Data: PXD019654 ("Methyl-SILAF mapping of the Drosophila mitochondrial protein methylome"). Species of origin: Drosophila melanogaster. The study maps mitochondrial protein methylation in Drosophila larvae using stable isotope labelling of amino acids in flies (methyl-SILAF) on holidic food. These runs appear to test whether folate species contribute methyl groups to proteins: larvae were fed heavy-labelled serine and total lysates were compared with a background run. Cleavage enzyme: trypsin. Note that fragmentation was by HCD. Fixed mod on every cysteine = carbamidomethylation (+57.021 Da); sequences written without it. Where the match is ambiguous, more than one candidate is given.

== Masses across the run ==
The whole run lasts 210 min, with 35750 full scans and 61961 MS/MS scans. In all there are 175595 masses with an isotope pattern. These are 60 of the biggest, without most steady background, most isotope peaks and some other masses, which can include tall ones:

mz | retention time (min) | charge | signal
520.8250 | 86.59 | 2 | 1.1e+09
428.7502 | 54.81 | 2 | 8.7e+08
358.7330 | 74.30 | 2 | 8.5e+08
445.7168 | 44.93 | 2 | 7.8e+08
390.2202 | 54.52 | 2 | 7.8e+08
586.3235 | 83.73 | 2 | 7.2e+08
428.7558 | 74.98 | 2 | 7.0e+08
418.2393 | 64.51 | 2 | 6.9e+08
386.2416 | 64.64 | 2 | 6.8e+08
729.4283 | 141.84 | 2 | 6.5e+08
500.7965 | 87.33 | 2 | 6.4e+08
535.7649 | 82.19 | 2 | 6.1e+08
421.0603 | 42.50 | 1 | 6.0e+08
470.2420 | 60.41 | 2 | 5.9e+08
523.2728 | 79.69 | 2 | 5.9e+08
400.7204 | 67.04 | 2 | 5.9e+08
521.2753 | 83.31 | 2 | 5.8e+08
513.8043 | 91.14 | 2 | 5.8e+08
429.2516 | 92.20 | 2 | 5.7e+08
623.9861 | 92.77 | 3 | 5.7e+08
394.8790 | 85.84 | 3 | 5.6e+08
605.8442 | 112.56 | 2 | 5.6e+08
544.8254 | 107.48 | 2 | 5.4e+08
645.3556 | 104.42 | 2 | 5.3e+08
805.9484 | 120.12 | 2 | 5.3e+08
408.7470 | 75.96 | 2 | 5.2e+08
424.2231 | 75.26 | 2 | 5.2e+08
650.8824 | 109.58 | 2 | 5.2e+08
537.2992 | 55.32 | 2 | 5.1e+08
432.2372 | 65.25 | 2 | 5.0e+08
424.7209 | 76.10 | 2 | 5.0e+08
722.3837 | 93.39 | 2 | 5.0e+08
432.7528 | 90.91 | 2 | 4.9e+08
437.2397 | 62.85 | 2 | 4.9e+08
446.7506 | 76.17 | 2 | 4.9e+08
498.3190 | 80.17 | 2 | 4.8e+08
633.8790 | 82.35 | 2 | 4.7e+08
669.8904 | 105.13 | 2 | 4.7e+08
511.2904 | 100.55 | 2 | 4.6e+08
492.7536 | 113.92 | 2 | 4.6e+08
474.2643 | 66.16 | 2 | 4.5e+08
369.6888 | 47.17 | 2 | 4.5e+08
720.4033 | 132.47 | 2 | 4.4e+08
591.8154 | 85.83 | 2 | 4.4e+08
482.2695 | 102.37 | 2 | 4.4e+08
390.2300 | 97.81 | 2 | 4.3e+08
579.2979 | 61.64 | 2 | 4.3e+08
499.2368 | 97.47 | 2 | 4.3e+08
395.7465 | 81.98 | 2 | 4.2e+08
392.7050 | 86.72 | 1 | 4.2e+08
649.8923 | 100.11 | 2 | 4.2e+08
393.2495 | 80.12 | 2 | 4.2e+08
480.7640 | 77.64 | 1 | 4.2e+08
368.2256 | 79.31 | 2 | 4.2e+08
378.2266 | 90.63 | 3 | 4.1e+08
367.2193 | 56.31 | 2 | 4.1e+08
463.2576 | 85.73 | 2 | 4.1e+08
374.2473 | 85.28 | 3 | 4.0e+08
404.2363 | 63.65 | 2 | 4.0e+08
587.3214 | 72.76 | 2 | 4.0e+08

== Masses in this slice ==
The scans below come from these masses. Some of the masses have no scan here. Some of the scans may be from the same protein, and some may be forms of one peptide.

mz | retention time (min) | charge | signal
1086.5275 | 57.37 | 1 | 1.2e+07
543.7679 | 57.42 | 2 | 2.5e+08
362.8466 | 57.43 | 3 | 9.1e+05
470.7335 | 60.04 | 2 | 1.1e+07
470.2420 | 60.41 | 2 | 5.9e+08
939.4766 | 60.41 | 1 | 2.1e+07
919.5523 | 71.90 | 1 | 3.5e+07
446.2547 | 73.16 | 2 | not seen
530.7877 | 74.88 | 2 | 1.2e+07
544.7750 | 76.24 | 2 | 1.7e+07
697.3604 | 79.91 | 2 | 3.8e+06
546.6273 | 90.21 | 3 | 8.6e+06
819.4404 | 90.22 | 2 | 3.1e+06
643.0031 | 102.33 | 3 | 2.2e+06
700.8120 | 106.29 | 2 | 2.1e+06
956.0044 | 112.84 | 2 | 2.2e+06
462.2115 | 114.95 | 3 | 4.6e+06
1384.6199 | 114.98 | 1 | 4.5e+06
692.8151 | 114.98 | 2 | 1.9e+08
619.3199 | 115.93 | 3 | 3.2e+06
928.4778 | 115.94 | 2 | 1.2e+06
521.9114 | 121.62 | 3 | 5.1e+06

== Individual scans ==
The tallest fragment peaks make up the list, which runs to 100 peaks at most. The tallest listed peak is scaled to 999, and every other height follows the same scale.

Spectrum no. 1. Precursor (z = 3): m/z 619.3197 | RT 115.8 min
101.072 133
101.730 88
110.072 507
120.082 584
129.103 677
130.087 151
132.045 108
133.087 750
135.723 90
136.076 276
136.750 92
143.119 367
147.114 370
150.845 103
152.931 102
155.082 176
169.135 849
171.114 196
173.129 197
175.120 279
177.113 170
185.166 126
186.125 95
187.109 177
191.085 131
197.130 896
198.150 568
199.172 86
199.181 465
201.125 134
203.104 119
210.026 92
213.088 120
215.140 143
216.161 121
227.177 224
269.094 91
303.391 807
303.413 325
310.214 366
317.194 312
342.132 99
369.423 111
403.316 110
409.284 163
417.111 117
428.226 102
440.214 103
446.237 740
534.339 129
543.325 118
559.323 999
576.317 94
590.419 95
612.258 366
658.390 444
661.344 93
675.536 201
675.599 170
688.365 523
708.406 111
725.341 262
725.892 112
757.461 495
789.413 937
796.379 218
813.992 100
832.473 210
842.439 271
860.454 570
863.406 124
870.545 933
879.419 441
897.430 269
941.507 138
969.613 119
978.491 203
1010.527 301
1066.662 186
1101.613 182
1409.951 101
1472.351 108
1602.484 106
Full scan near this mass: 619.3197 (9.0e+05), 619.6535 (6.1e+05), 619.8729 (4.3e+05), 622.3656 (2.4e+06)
Peak labels: y1 +R 175.120, y3 +AA 317.194, y4 +E 446.237, y5 +I 559.323, y6 +E 688.365, y7 +T 789.413, y8 +A 860.454, b5 612.258, b6 +I 725.341, b7 +A 796.379, b8 +T 897.430, y4-H2O 428.226, y8-H2O 842.439, y9-H2O 941.507, b8-H2O 879.419, b8-H2O^2+ 440.214, b9-H2O 978.491, a2 191.085, imm Q 101.072, imm H 110.072
Ranking:
  SMQHQIATVATEIEAAR (very high)
Protein: Short/branched chain specific acyl-CoA dehydrogenase, mitochondrial (GH07925p, Q9VVU1)

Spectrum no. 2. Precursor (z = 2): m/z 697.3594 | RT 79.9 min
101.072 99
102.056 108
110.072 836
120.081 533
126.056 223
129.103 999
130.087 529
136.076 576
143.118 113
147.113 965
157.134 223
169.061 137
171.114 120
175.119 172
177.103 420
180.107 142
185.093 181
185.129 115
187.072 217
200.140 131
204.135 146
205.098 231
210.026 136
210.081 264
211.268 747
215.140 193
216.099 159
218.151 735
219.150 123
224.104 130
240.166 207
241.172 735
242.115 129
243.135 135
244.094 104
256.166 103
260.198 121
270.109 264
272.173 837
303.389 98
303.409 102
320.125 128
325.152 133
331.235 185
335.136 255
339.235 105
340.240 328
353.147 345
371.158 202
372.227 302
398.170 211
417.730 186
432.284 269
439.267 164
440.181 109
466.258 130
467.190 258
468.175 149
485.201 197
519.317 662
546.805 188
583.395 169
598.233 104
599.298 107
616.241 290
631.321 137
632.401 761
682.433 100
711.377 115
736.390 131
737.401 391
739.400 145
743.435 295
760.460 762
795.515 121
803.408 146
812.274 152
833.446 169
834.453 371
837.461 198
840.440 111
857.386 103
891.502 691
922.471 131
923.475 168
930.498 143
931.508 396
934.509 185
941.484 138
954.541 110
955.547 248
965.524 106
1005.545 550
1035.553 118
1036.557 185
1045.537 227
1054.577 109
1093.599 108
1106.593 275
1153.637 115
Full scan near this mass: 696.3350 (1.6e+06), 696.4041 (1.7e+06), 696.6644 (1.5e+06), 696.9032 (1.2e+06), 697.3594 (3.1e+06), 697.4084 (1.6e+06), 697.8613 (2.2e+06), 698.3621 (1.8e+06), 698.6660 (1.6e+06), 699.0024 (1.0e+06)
Peak labels: y1 +K 147.113, y2 +A 218.151, y3 +I 331.235, y4 +T 432.284, y5 +S 519.317, y6 +L 632.401, y7 +Q 760.460, y8 +M 891.502, y9 +N 1005.545, y10 +T 1106.593, b2 +EG 187.072, y1-H2O 129.103, y1-NH3 130.087, y2-H2O 200.140, y7-NH3 743.435, b2-H2O 169.061, b3-H2O 270.109, b4-H2O 371.158, b5-H2O 485.201, b6-H2O 616.241, b8-H2O 857.386, a1 102.056, imm Q 101.072
Ranking:
  EGTTNMQLSTIAK (very high)
Protein: Short/branched chain specific acyl-CoA dehydrogenase, mitochondrial (GH07925p, Q9VVU1)

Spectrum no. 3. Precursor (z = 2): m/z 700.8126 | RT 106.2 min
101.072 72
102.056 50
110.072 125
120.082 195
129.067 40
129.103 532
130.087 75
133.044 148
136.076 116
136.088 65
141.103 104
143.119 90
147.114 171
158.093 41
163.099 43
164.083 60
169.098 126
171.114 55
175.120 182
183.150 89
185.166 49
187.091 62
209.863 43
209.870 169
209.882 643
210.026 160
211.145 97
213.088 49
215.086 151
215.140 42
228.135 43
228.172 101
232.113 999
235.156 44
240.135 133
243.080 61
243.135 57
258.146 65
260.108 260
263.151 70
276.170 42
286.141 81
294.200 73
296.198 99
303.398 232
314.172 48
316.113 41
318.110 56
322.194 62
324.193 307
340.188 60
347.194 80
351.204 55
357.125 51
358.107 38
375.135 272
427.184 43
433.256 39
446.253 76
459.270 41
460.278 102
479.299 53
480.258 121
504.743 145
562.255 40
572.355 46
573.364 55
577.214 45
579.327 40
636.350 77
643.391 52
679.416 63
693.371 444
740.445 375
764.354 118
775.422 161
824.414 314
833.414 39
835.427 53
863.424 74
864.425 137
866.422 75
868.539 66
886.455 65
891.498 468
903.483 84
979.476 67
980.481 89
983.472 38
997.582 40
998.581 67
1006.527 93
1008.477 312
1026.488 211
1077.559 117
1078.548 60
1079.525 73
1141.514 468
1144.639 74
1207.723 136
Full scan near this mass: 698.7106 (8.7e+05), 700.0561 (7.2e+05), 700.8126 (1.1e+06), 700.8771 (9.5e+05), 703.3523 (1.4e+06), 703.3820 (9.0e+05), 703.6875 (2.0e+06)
Peak labels: y1 +R 175.120, y2 +T 276.170, y4 +GF 480.258, y5 +V 579.327, y6 +G 636.350, y7 +G 693.371, y7^2+ 347.194, y8 +M 824.414, y9 +W[+15.9949] 1026.488, y10 +D 1141.514, b2 +CV 260.108, b3 +D 375.135, b4 +W[+15.9949] 577.214, y1-NH3 158.093, y9-H2O 1008.477, y9-H2O^2+ 504.743, y10-H2O^2+ 562.255, b3-H2O 357.125, a1 133.044, a2 232.113, imm F 120.082
Ranking:
  CVDW[+15.9949]MGGVGFTR (moderate)
  CVDWM[+15.9949]GGVGFTR (very low)
Same sequence; the site is what is uncertain.
Protein: Short/branched chain specific acyl-CoA dehydrogenase, mitochondrial (GH07925p, Q9VVU1)

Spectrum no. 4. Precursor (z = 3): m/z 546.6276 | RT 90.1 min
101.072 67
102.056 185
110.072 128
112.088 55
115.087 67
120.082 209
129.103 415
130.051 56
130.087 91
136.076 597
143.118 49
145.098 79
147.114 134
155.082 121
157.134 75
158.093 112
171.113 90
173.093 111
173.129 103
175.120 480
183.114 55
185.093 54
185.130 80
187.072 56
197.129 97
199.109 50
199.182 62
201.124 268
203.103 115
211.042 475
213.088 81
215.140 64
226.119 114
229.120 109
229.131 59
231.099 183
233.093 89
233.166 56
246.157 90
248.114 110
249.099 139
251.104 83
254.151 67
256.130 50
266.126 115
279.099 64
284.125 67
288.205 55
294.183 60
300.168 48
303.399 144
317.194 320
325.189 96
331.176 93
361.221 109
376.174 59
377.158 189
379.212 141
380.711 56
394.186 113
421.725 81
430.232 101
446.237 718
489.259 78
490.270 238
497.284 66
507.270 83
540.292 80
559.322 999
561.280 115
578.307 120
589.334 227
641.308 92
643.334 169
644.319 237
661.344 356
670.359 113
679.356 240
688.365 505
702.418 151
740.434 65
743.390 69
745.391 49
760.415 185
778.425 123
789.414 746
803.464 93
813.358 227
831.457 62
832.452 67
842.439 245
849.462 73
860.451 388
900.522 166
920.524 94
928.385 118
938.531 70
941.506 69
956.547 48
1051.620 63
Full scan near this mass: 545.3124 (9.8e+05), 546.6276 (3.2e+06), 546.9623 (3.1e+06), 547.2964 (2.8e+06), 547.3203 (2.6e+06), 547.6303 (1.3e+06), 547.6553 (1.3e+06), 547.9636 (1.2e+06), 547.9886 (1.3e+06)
Against scan 1, the neutral mass is about 218.08 Da lighter. Recurring here: that scan's y1, y3, y4, y5, y6, y7 and y8. Moved by the same mass: that scan's b5 to 394.186 (b3 here), b6 to 507.270 (b4 here), b7 to 578.307 (b5 here), b8 to 679.356 (b6 here).
Peak labels: y1 +R 175.120, y2 +A 246.157, y3 +A 317.194, y4 +E 446.237, y5 +I 559.322, y6 +E 688.365, y7 +T 789.414, y8 +A 860.451, b2 +QH 266.126, b3 +Q 394.186, b4 +I 507.270, b5 +A 578.307, b6 +T 679.356, b7 +V 778.425, b8 +A 849.462, b12^2+ 661.344, y1-NH3 158.093, y2-NH3 229.131, y3-NH3 300.168, y6-H2O 670.359, y8-H2O 842.439, y8-H2O^2+ 421.725, y9-H2O 941.506, b2-H2O 248.114, b2-NH3 249.099, b3-H2O 376.174, b3-NH3 377.158, b4-H2O 489.259, b5-NH3 561.280, b6-H2O^2+ 331.176, b7-H2O 760.415, b7-H2O^2+ 380.711, b8-H2O 831.457, a1 101.072, int. VA-CO 143.118, int. AT-CO 145.098, int. AT-H2O 155.082, int. IA-CO 157.134, int. VA 171.113, int. AT 173.093, int. TV-CO 173.129, int. TV-H2O 183.114, int. IA 185.130, int. TV 201.124, int. TE-CO 203.103, int. TE-H2O 213.088, int. TE 231.099, int. HQI 379.212, imm E 102.056, imm H 110.072, imm R-NH3 112.088
Ranking:
  QHQIATVATEIEAAR (very high)
Protein: Short/branched chain specific acyl-CoA dehydrogenase, mitochondrial (GH07925p, Q9VVU1)

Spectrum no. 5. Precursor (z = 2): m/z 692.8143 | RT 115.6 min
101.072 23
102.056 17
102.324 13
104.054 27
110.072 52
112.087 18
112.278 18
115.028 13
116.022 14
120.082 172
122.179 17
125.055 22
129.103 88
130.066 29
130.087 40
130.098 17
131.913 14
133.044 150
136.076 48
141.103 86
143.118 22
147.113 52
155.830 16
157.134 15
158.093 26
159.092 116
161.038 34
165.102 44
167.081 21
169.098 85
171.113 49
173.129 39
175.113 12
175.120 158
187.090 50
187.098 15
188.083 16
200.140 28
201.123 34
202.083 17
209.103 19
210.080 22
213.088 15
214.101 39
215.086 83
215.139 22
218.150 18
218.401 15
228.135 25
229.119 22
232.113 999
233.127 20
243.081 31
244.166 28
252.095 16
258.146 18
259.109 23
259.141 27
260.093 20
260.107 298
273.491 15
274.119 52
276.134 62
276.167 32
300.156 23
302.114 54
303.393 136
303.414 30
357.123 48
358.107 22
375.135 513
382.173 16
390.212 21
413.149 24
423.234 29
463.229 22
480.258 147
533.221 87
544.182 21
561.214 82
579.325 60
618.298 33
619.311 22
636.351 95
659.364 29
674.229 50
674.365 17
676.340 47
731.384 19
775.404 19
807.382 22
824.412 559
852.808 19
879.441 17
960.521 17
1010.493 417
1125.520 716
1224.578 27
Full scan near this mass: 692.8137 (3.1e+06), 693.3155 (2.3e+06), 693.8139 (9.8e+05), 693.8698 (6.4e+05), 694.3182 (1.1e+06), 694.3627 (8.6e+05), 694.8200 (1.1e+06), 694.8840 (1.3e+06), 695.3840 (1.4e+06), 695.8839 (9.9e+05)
Peak labels: y1 +R 175.120, y2 +T 276.167, y3 +F 423.234, y4 +G 480.258, y5 +V 579.325, y6 +G 636.351, y8 +MG 824.412, y9 +W 1010.493, y10 +D 1125.520, y11 +V 1224.578, b2 +CV 260.107, b3 +D 375.135, b4 +W 561.214, y1-NH3 158.093, y2-NH3 259.141, y4-NH3 463.229, y7-NH3 676.340, y8-NH3 807.382, b3-H2O 357.123, a1 133.044, a2 232.113, a4 533.221, int. DW-CO 274.119, int. DW 302.114, imm M 104.054, imm R-NH3 112.087, imm F 120.082, imm W 159.092
Ranking:
  CVDWMGGVGFTR (very high)
Protein: Short/branched chain specific acyl-CoA dehydrogenase, mitochondrial (GH07925p, Q9VVU1)

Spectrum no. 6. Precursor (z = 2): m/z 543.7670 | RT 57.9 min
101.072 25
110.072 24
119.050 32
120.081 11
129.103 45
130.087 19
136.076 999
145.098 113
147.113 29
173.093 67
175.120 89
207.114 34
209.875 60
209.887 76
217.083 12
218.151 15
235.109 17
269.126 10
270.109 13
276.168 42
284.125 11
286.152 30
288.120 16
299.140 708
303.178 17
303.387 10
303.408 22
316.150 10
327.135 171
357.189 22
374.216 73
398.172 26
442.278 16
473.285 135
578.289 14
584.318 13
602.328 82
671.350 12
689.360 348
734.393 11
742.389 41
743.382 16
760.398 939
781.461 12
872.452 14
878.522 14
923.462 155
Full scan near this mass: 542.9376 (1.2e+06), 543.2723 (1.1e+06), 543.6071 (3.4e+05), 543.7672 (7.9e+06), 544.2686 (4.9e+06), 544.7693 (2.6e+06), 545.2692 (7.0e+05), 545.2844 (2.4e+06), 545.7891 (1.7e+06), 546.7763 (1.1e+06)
Peak labels: y1 +R 175.120, y2 +Q 303.178, y3 +A 374.216, y4 +V 473.285, y5 +E 602.328, y6 +S 689.360, y7 +A 760.398, y8 +Y 923.462, b2 +YY 327.135, b3 +A 398.172, y2-NH3 286.152, y3-NH3 357.189, y5-H2O 584.318, y6-H2O 671.350, y7-H2O 742.389, a2 299.140, int. YA-CO 207.114, int. SE 217.083, int. YA 235.109, int. ASE-H2O 270.109, int. ASE 288.120, int. SEV 316.150, imm Q 101.072, imm Y 136.076
Ranking:
  YYASEVAQR (very high)
Protein: Short/branched chain specific acyl-CoA dehydrogenase, mitochondrial (GH07925p, Q9VVU1)

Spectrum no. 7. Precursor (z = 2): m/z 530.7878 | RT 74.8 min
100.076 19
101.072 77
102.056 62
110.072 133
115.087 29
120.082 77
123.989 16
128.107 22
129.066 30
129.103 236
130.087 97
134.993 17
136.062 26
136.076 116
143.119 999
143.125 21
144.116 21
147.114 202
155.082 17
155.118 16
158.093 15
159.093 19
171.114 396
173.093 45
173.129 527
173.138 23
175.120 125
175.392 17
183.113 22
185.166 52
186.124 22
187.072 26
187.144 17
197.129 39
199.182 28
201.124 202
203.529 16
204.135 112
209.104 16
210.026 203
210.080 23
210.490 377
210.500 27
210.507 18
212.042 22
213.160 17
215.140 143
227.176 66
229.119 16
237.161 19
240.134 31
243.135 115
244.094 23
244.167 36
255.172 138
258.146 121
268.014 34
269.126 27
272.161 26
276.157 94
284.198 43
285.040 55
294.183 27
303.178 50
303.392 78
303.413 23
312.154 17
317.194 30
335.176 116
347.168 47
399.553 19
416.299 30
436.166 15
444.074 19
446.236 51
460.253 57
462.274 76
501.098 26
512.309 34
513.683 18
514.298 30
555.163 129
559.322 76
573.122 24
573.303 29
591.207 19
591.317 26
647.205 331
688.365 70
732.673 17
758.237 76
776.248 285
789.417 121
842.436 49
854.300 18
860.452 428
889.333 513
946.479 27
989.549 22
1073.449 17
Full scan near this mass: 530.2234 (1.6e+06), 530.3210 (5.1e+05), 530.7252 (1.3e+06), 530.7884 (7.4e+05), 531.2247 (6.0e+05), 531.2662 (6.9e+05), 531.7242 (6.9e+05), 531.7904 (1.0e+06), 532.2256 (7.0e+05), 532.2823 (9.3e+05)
Relative to scan 4, the neutral mass is about 577.30 Da lighter. Shared peaks include that scan's y1, y3, y4, y5, y6, y7 and y8. Shifted by that mass: that scan's b7 to 201.124 (b2 here), b8 to 272.161 (b3 here).
Peak labels: y1 +R 175.120, y3 +AA 317.194, y4 +E 446.236, y5 +I 559.322, y6 +E 688.365, y7 +T 789.417, y8 +A 860.452, b2 +TV 201.124, b3 +A 272.161, y1-NH3 158.093, y8-H2O 842.436, b2-H2O 183.113, a2 173.129, a3 244.167, imm E 102.056
Ranking:
  TVATEIEAAR (very high)
Protein: Short/branched chain specific acyl-CoA dehydrogenase, mitochondrial (GH07925p, Q9VVU1)

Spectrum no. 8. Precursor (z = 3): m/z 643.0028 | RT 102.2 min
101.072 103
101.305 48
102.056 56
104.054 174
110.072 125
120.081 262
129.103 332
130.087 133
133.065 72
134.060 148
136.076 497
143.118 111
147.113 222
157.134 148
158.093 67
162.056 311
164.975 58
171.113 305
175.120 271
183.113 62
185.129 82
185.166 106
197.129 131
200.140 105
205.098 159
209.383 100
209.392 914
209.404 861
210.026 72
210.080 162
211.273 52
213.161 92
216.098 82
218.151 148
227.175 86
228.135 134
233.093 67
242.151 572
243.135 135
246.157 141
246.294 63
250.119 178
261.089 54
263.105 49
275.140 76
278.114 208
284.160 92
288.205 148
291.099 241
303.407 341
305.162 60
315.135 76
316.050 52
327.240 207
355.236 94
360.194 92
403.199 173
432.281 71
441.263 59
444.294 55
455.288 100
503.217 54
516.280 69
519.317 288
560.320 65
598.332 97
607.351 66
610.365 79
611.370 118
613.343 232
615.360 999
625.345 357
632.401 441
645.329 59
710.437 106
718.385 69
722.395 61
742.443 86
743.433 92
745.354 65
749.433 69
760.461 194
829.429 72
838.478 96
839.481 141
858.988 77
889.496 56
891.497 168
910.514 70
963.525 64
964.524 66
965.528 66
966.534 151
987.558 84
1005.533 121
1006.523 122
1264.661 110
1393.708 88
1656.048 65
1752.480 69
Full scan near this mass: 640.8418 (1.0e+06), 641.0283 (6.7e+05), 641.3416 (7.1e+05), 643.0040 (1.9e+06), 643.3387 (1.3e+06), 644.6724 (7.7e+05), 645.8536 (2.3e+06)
Compared with scan 2, the neutral mass is about 533.28 Da heavier. Recurring here: scan 2's y1, y2, y4, y5, y6 and y7.
Peak labels: y1 +K 147.113, y2 +A 218.151, y4 +TI 432.281, y5 +S 519.317, y6 +L 632.401, y7 +Q 760.461, b2 +IG 171.113, b3 +A 242.151, b4 +I 355.236, y1-H2O 129.103, y1-NH3 130.087, y2-H2O 200.140, y7-H2O 742.443, y7-NH3 743.433, a2 143.118, a4 327.240, imm Q 101.072, imm E 102.056, imm M 104.054, imm Y 136.076
Ranking:
  IGAIYEGTTNM[+15.9949]QLSTIAK (very high)
Protein: Short/branched chain specific acyl-CoA dehydrogenase, mitochondrial (GH07925p, Q9VVU1)

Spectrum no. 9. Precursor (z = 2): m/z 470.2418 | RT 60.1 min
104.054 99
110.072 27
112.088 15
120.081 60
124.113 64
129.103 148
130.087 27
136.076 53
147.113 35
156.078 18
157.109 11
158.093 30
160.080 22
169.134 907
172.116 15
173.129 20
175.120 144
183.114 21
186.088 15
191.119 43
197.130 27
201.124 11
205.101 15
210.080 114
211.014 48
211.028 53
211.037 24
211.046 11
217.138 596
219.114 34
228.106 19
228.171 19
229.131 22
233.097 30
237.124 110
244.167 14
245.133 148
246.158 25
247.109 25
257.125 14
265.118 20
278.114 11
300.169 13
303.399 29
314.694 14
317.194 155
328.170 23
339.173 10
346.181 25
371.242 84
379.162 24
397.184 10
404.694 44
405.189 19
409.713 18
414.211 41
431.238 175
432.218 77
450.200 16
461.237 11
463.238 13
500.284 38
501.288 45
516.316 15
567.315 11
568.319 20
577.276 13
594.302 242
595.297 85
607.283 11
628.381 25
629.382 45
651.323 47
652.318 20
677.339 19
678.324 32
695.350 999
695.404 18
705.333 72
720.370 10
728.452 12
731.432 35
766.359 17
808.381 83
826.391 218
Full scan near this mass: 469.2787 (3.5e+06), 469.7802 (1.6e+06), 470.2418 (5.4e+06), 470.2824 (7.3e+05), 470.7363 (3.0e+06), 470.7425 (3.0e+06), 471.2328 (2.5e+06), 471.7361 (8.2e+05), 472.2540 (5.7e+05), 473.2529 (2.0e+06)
Peak labels: y1 +R 175.120, y2 +A 246.158, y3 +A 317.194, y4 +N 431.238, y5 +Y 594.302, y6 +T 695.350, y7 +M 826.391, b2 +LM 245.133, b3 +T 346.181, y1-H2O 157.109, y1-NH3 158.093, y2-NH3 229.131, y3-NH3 300.169, y4-NH3 414.211, y5-NH3 577.276, y6-H2O 677.339, y6-NH3 678.324, y6-H2O^2+ 339.173, y7-H2O 808.381, y7-H2O^2+ 404.694, y7-NH3^2+ 405.189, b3-H2O 328.170, a2 217.138, p-H2O^2+ 461.237, int. NA 186.088, int. MT-CO 205.101, int. MT 233.097, int. TY-CO 237.124, int. TY-H2O 247.109, int. NAA 257.125, int. TY 265.118, int. YN 278.114, int. TYN 379.162, int. TYNA 450.200, imm M 104.054, imm R-NH3 112.088, imm Y 136.076
Ranking:
  LMTYNAAR (very high)
Protein: Short/branched chain specific acyl-CoA dehydrogenase, mitochondrial (GH07925p, Q9VVU1)

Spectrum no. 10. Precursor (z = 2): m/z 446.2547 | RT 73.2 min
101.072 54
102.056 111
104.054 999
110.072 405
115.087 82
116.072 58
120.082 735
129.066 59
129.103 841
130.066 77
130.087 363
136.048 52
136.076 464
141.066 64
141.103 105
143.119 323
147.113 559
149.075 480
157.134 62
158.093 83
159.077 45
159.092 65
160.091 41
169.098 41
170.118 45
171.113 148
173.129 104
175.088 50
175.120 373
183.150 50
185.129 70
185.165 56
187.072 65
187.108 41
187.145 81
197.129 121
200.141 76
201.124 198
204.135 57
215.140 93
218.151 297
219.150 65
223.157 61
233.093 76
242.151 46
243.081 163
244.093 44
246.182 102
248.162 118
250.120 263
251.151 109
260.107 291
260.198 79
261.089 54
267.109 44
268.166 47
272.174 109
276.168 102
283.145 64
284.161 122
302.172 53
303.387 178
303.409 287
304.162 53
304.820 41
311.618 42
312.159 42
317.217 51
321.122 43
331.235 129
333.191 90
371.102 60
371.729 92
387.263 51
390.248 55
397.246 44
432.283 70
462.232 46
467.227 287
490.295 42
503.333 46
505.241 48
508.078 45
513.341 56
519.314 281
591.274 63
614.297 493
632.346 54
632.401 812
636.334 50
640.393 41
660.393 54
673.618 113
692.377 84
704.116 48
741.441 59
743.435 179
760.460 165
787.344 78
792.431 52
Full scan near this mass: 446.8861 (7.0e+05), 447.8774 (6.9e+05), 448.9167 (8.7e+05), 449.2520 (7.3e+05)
Relative to scan 2, this peptide measures about 502.21 Da lighter. Shared peaks include scan 2's y1, y2, y3, y4, y5, y6 and y7.
Peak labels: y1 +K 147.113, y2 +A 218.151, y3 +I 331.235, y4 +T 432.283, y5 +S 519.314, y6 +L 632.401, y7 +Q 760.460, b2 +MQ 260.107, y1-H2O 129.103, y1-NH3 130.087, y2-H2O 200.141, y2-NH3 201.124, y7-NH3 743.435, y7-H2O^2+ 371.729, b2-NH3 243.081, int. LST-H2O 284.161, int. LST 302.172, imm Q 101.072, imm M 104.054
Ranking:
  MQLSTIAK (very high)
Protein: Short/branched chain specific acyl-CoA dehydrogenase, mitochondrial (GH07925p, Q9VVU1)

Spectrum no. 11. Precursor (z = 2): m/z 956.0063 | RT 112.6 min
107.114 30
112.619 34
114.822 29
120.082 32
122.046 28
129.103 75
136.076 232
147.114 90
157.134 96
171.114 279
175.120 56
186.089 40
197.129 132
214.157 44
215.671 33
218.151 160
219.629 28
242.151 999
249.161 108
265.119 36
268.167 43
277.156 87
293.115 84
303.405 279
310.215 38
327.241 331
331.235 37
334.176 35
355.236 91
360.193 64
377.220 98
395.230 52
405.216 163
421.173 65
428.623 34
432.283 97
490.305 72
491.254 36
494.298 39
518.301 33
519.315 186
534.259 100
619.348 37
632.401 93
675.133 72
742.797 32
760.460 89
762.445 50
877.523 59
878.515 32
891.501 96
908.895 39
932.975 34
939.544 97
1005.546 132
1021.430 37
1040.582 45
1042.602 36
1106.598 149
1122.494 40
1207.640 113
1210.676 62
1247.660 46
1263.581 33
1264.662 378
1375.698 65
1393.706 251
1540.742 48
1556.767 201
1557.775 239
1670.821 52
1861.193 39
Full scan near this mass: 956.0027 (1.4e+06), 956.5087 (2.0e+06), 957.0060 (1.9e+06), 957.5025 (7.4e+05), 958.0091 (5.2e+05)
Against scan 8, the neutral mass is about 15.99 Da lighter. Shared peaks include that scan's b3, b4, y1, y2, y4, y5, y6 and y7.
Peak labels: y1 +K 147.114, y2 +A 218.151, y3 +I 331.235, y4 +T 432.283, y5 +S 519.315, y6 +L 632.401, y7 +Q 760.460, y8 +M 891.501, y9 +N 1005.546, y10 +T 1106.598, y11 +T 1207.640, y12 +G 1264.662, y13 +E 1393.706, y14 +Y 1556.767, b2 +IG 171.114, b3 +A 242.151, b4 +I 355.236, b5 +Y 518.301, y1-H2O 129.103, y13-H2O 1375.698, a3 214.157, a4 327.241, a5 490.305, int. IY-CO 249.161, int. YE-CO 265.119, int. IY 277.156, int. YE 293.115, int. GAIY 405.216, imm Y 136.076, y14 13C 1557.775
Ranking:
  IGAIYEGTTNMQLSTIAK (very high)
Protein: Short/branched chain specific acyl-CoA dehydrogenase, mitochondrial (GH07925p, Q9VVU1)

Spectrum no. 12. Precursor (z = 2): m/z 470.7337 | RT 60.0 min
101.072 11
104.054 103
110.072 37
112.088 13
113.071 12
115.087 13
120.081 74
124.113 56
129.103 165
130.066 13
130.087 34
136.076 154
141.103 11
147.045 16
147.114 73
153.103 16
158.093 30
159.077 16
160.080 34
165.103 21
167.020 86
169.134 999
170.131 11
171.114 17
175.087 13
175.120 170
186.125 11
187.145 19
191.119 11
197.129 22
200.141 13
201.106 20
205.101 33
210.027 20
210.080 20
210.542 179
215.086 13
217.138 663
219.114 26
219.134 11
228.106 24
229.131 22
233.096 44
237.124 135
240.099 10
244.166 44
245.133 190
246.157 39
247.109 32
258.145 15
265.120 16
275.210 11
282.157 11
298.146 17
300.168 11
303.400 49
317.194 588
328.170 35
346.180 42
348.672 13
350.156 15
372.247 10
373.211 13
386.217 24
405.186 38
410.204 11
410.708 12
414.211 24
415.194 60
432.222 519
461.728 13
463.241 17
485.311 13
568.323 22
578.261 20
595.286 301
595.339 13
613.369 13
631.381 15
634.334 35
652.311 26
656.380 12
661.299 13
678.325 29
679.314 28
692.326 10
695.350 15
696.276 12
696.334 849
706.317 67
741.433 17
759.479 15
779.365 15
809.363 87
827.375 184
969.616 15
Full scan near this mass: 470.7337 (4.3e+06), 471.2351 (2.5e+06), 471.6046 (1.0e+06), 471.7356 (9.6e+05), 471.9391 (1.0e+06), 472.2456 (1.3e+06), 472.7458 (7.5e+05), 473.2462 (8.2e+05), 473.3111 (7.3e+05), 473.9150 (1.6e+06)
Compared with scan 9, the neutral mass is about 0.98 Da heavier. Recurring here: that scan's b2, b3, y1, y2 and y3. Shifted by that mass: that scan's y4 to 432.222, y5 to 595.286, y6 to 696.334, y7 to 827.375.
Peak labels: y1 +R 175.120, y2 +A 246.157, y3 +A 317.194, y4 +N[+0.9840] 432.222, y5 +Y 595.286, y5^2+ 298.146, y6 +T 696.334, y6^2+ 348.672, y7 +M 827.375, b2 +LM 245.133, b3 +T 346.180, y1-NH3 158.093, y2-NH3 229.131, y3-NH3 300.168, y4-H2O 414.211, y4-NH3 415.194, y5-NH3 578.261, y6-H2O 678.325, y6-NH3 679.314, y7-H2O 809.363, y7-H2O^2+ 405.186, b3-H2O 328.170, a2 217.138, p-H2O^2+ 461.728, int. MT-CO 205.101, int. MT-H2O 215.086, int. MT 233.096, int. TY-CO 237.124, int. TY-H2O 247.109, int. TY 265.120, imm M 104.054, imm R-NH3 112.088, imm Y 136.076
Ranking:
  LMTYN[+0.9840]AAR (very high)
Protein: Short/branched chain specific acyl-CoA dehydrogenase, mitochondrial (GH07925p, Q9VVU1)

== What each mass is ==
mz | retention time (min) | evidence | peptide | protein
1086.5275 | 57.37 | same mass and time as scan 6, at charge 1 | YYASEVAQR | Short/branched chain specific acyl-CoA dehydrogenase, mitochondrial (Q9VVU1)
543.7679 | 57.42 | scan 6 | YYASEVAQR | Short/branched chain specific acyl-CoA dehydrogenase, mitochondrial (Q9VVU1)
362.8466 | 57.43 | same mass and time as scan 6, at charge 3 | YYASEVAQR | Short/branched chain specific acyl-CoA dehydrogenase, mitochondrial (Q9VVU1)
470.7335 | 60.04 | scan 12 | LMTYN[+0.9840]AAR | Short/branched chain specific acyl-CoA dehydrogenase, mitochondrial (Q9VVU1)
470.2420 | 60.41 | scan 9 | LMTYNAAR | Short/branched chain specific acyl-CoA dehydrogenase, mitochondrial (Q9VVU1)
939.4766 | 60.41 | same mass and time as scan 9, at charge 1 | LMTYNAAR | Short/branched chain specific acyl-CoA dehydrogenase, mitochondrial (Q9VVU1)
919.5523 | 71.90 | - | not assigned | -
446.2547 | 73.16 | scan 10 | MQLSTIAK | Short/branched chain specific acyl-CoA dehydrogenase, mitochondrial (Q9VVU1)
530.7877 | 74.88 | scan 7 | TVATEIEAAR | Short/branched chain specific acyl-CoA dehydrogenase, mitochondrial (Q9VVU1)
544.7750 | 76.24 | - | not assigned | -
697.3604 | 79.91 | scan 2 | EGTTNMQLSTIAK | Short/branched chain specific acyl-CoA dehydrogenase, mitochondrial (Q9VVU1)
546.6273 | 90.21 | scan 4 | QHQIATVATEIEAAR | Short/branched chain specific acyl-CoA dehydrogenase, mitochondrial (Q9VVU1)
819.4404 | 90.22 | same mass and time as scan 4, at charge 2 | QHQIATVATEIEAAR | Short/branched chain specific acyl-CoA dehydrogenase, mitochondrial (Q9VVU1)
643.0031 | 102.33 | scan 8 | IGAIYEGTTNM[+15.9949]QLSTIAK | Short/branched chain specific acyl-CoA dehydrogenase, mitochondrial (Q9VVU1)
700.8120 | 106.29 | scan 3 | CVDW[+15.9949]MGGVGFTR (site uncertain) | Short/branched chain specific acyl-CoA dehydrogenase, mitochondrial (Q9VVU1)
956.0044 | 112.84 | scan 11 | IGAIYEGTTNMQLSTIAK | Short/branched chain specific acyl-CoA dehydrogenase, mitochondrial (Q9VVU1)
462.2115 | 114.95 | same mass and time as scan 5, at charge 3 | CVDWMGGVGFTR | Short/branched chain specific acyl-CoA dehydrogenase, mitochondrial (Q9VVU1)
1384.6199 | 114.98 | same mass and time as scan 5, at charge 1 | CVDWMGGVGFTR | Short/branched chain specific acyl-CoA dehydrogenase, mitochondrial (Q9VVU1)
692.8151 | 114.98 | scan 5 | CVDWMGGVGFTR | Short/branched chain specific acyl-CoA dehydrogenase, mitochondrial (Q9VVU1)
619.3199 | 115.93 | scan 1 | SMQHQIATVATEIEAAR | Short/branched chain specific acyl-CoA dehydrogenase, mitochondrial (Q9VVU1)
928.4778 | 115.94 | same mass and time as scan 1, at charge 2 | SMQHQIATVATEIEAAR | Short/branched chain specific acyl-CoA dehydrogenase, mitochondrial (Q9VVU1)
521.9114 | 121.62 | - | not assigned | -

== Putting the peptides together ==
- Scans 1, 2, 3, 4, 5, 6, 7, 8, 9, 10, 11 and 12: 9 peptides of Short/branched chain specific acyl-CoA dehydrogenase, mitochondrial (GH07925p, Q9VVU1). These scans cover residues 311-335, 352-360, 365-376 and 389-406 of its 414 residues.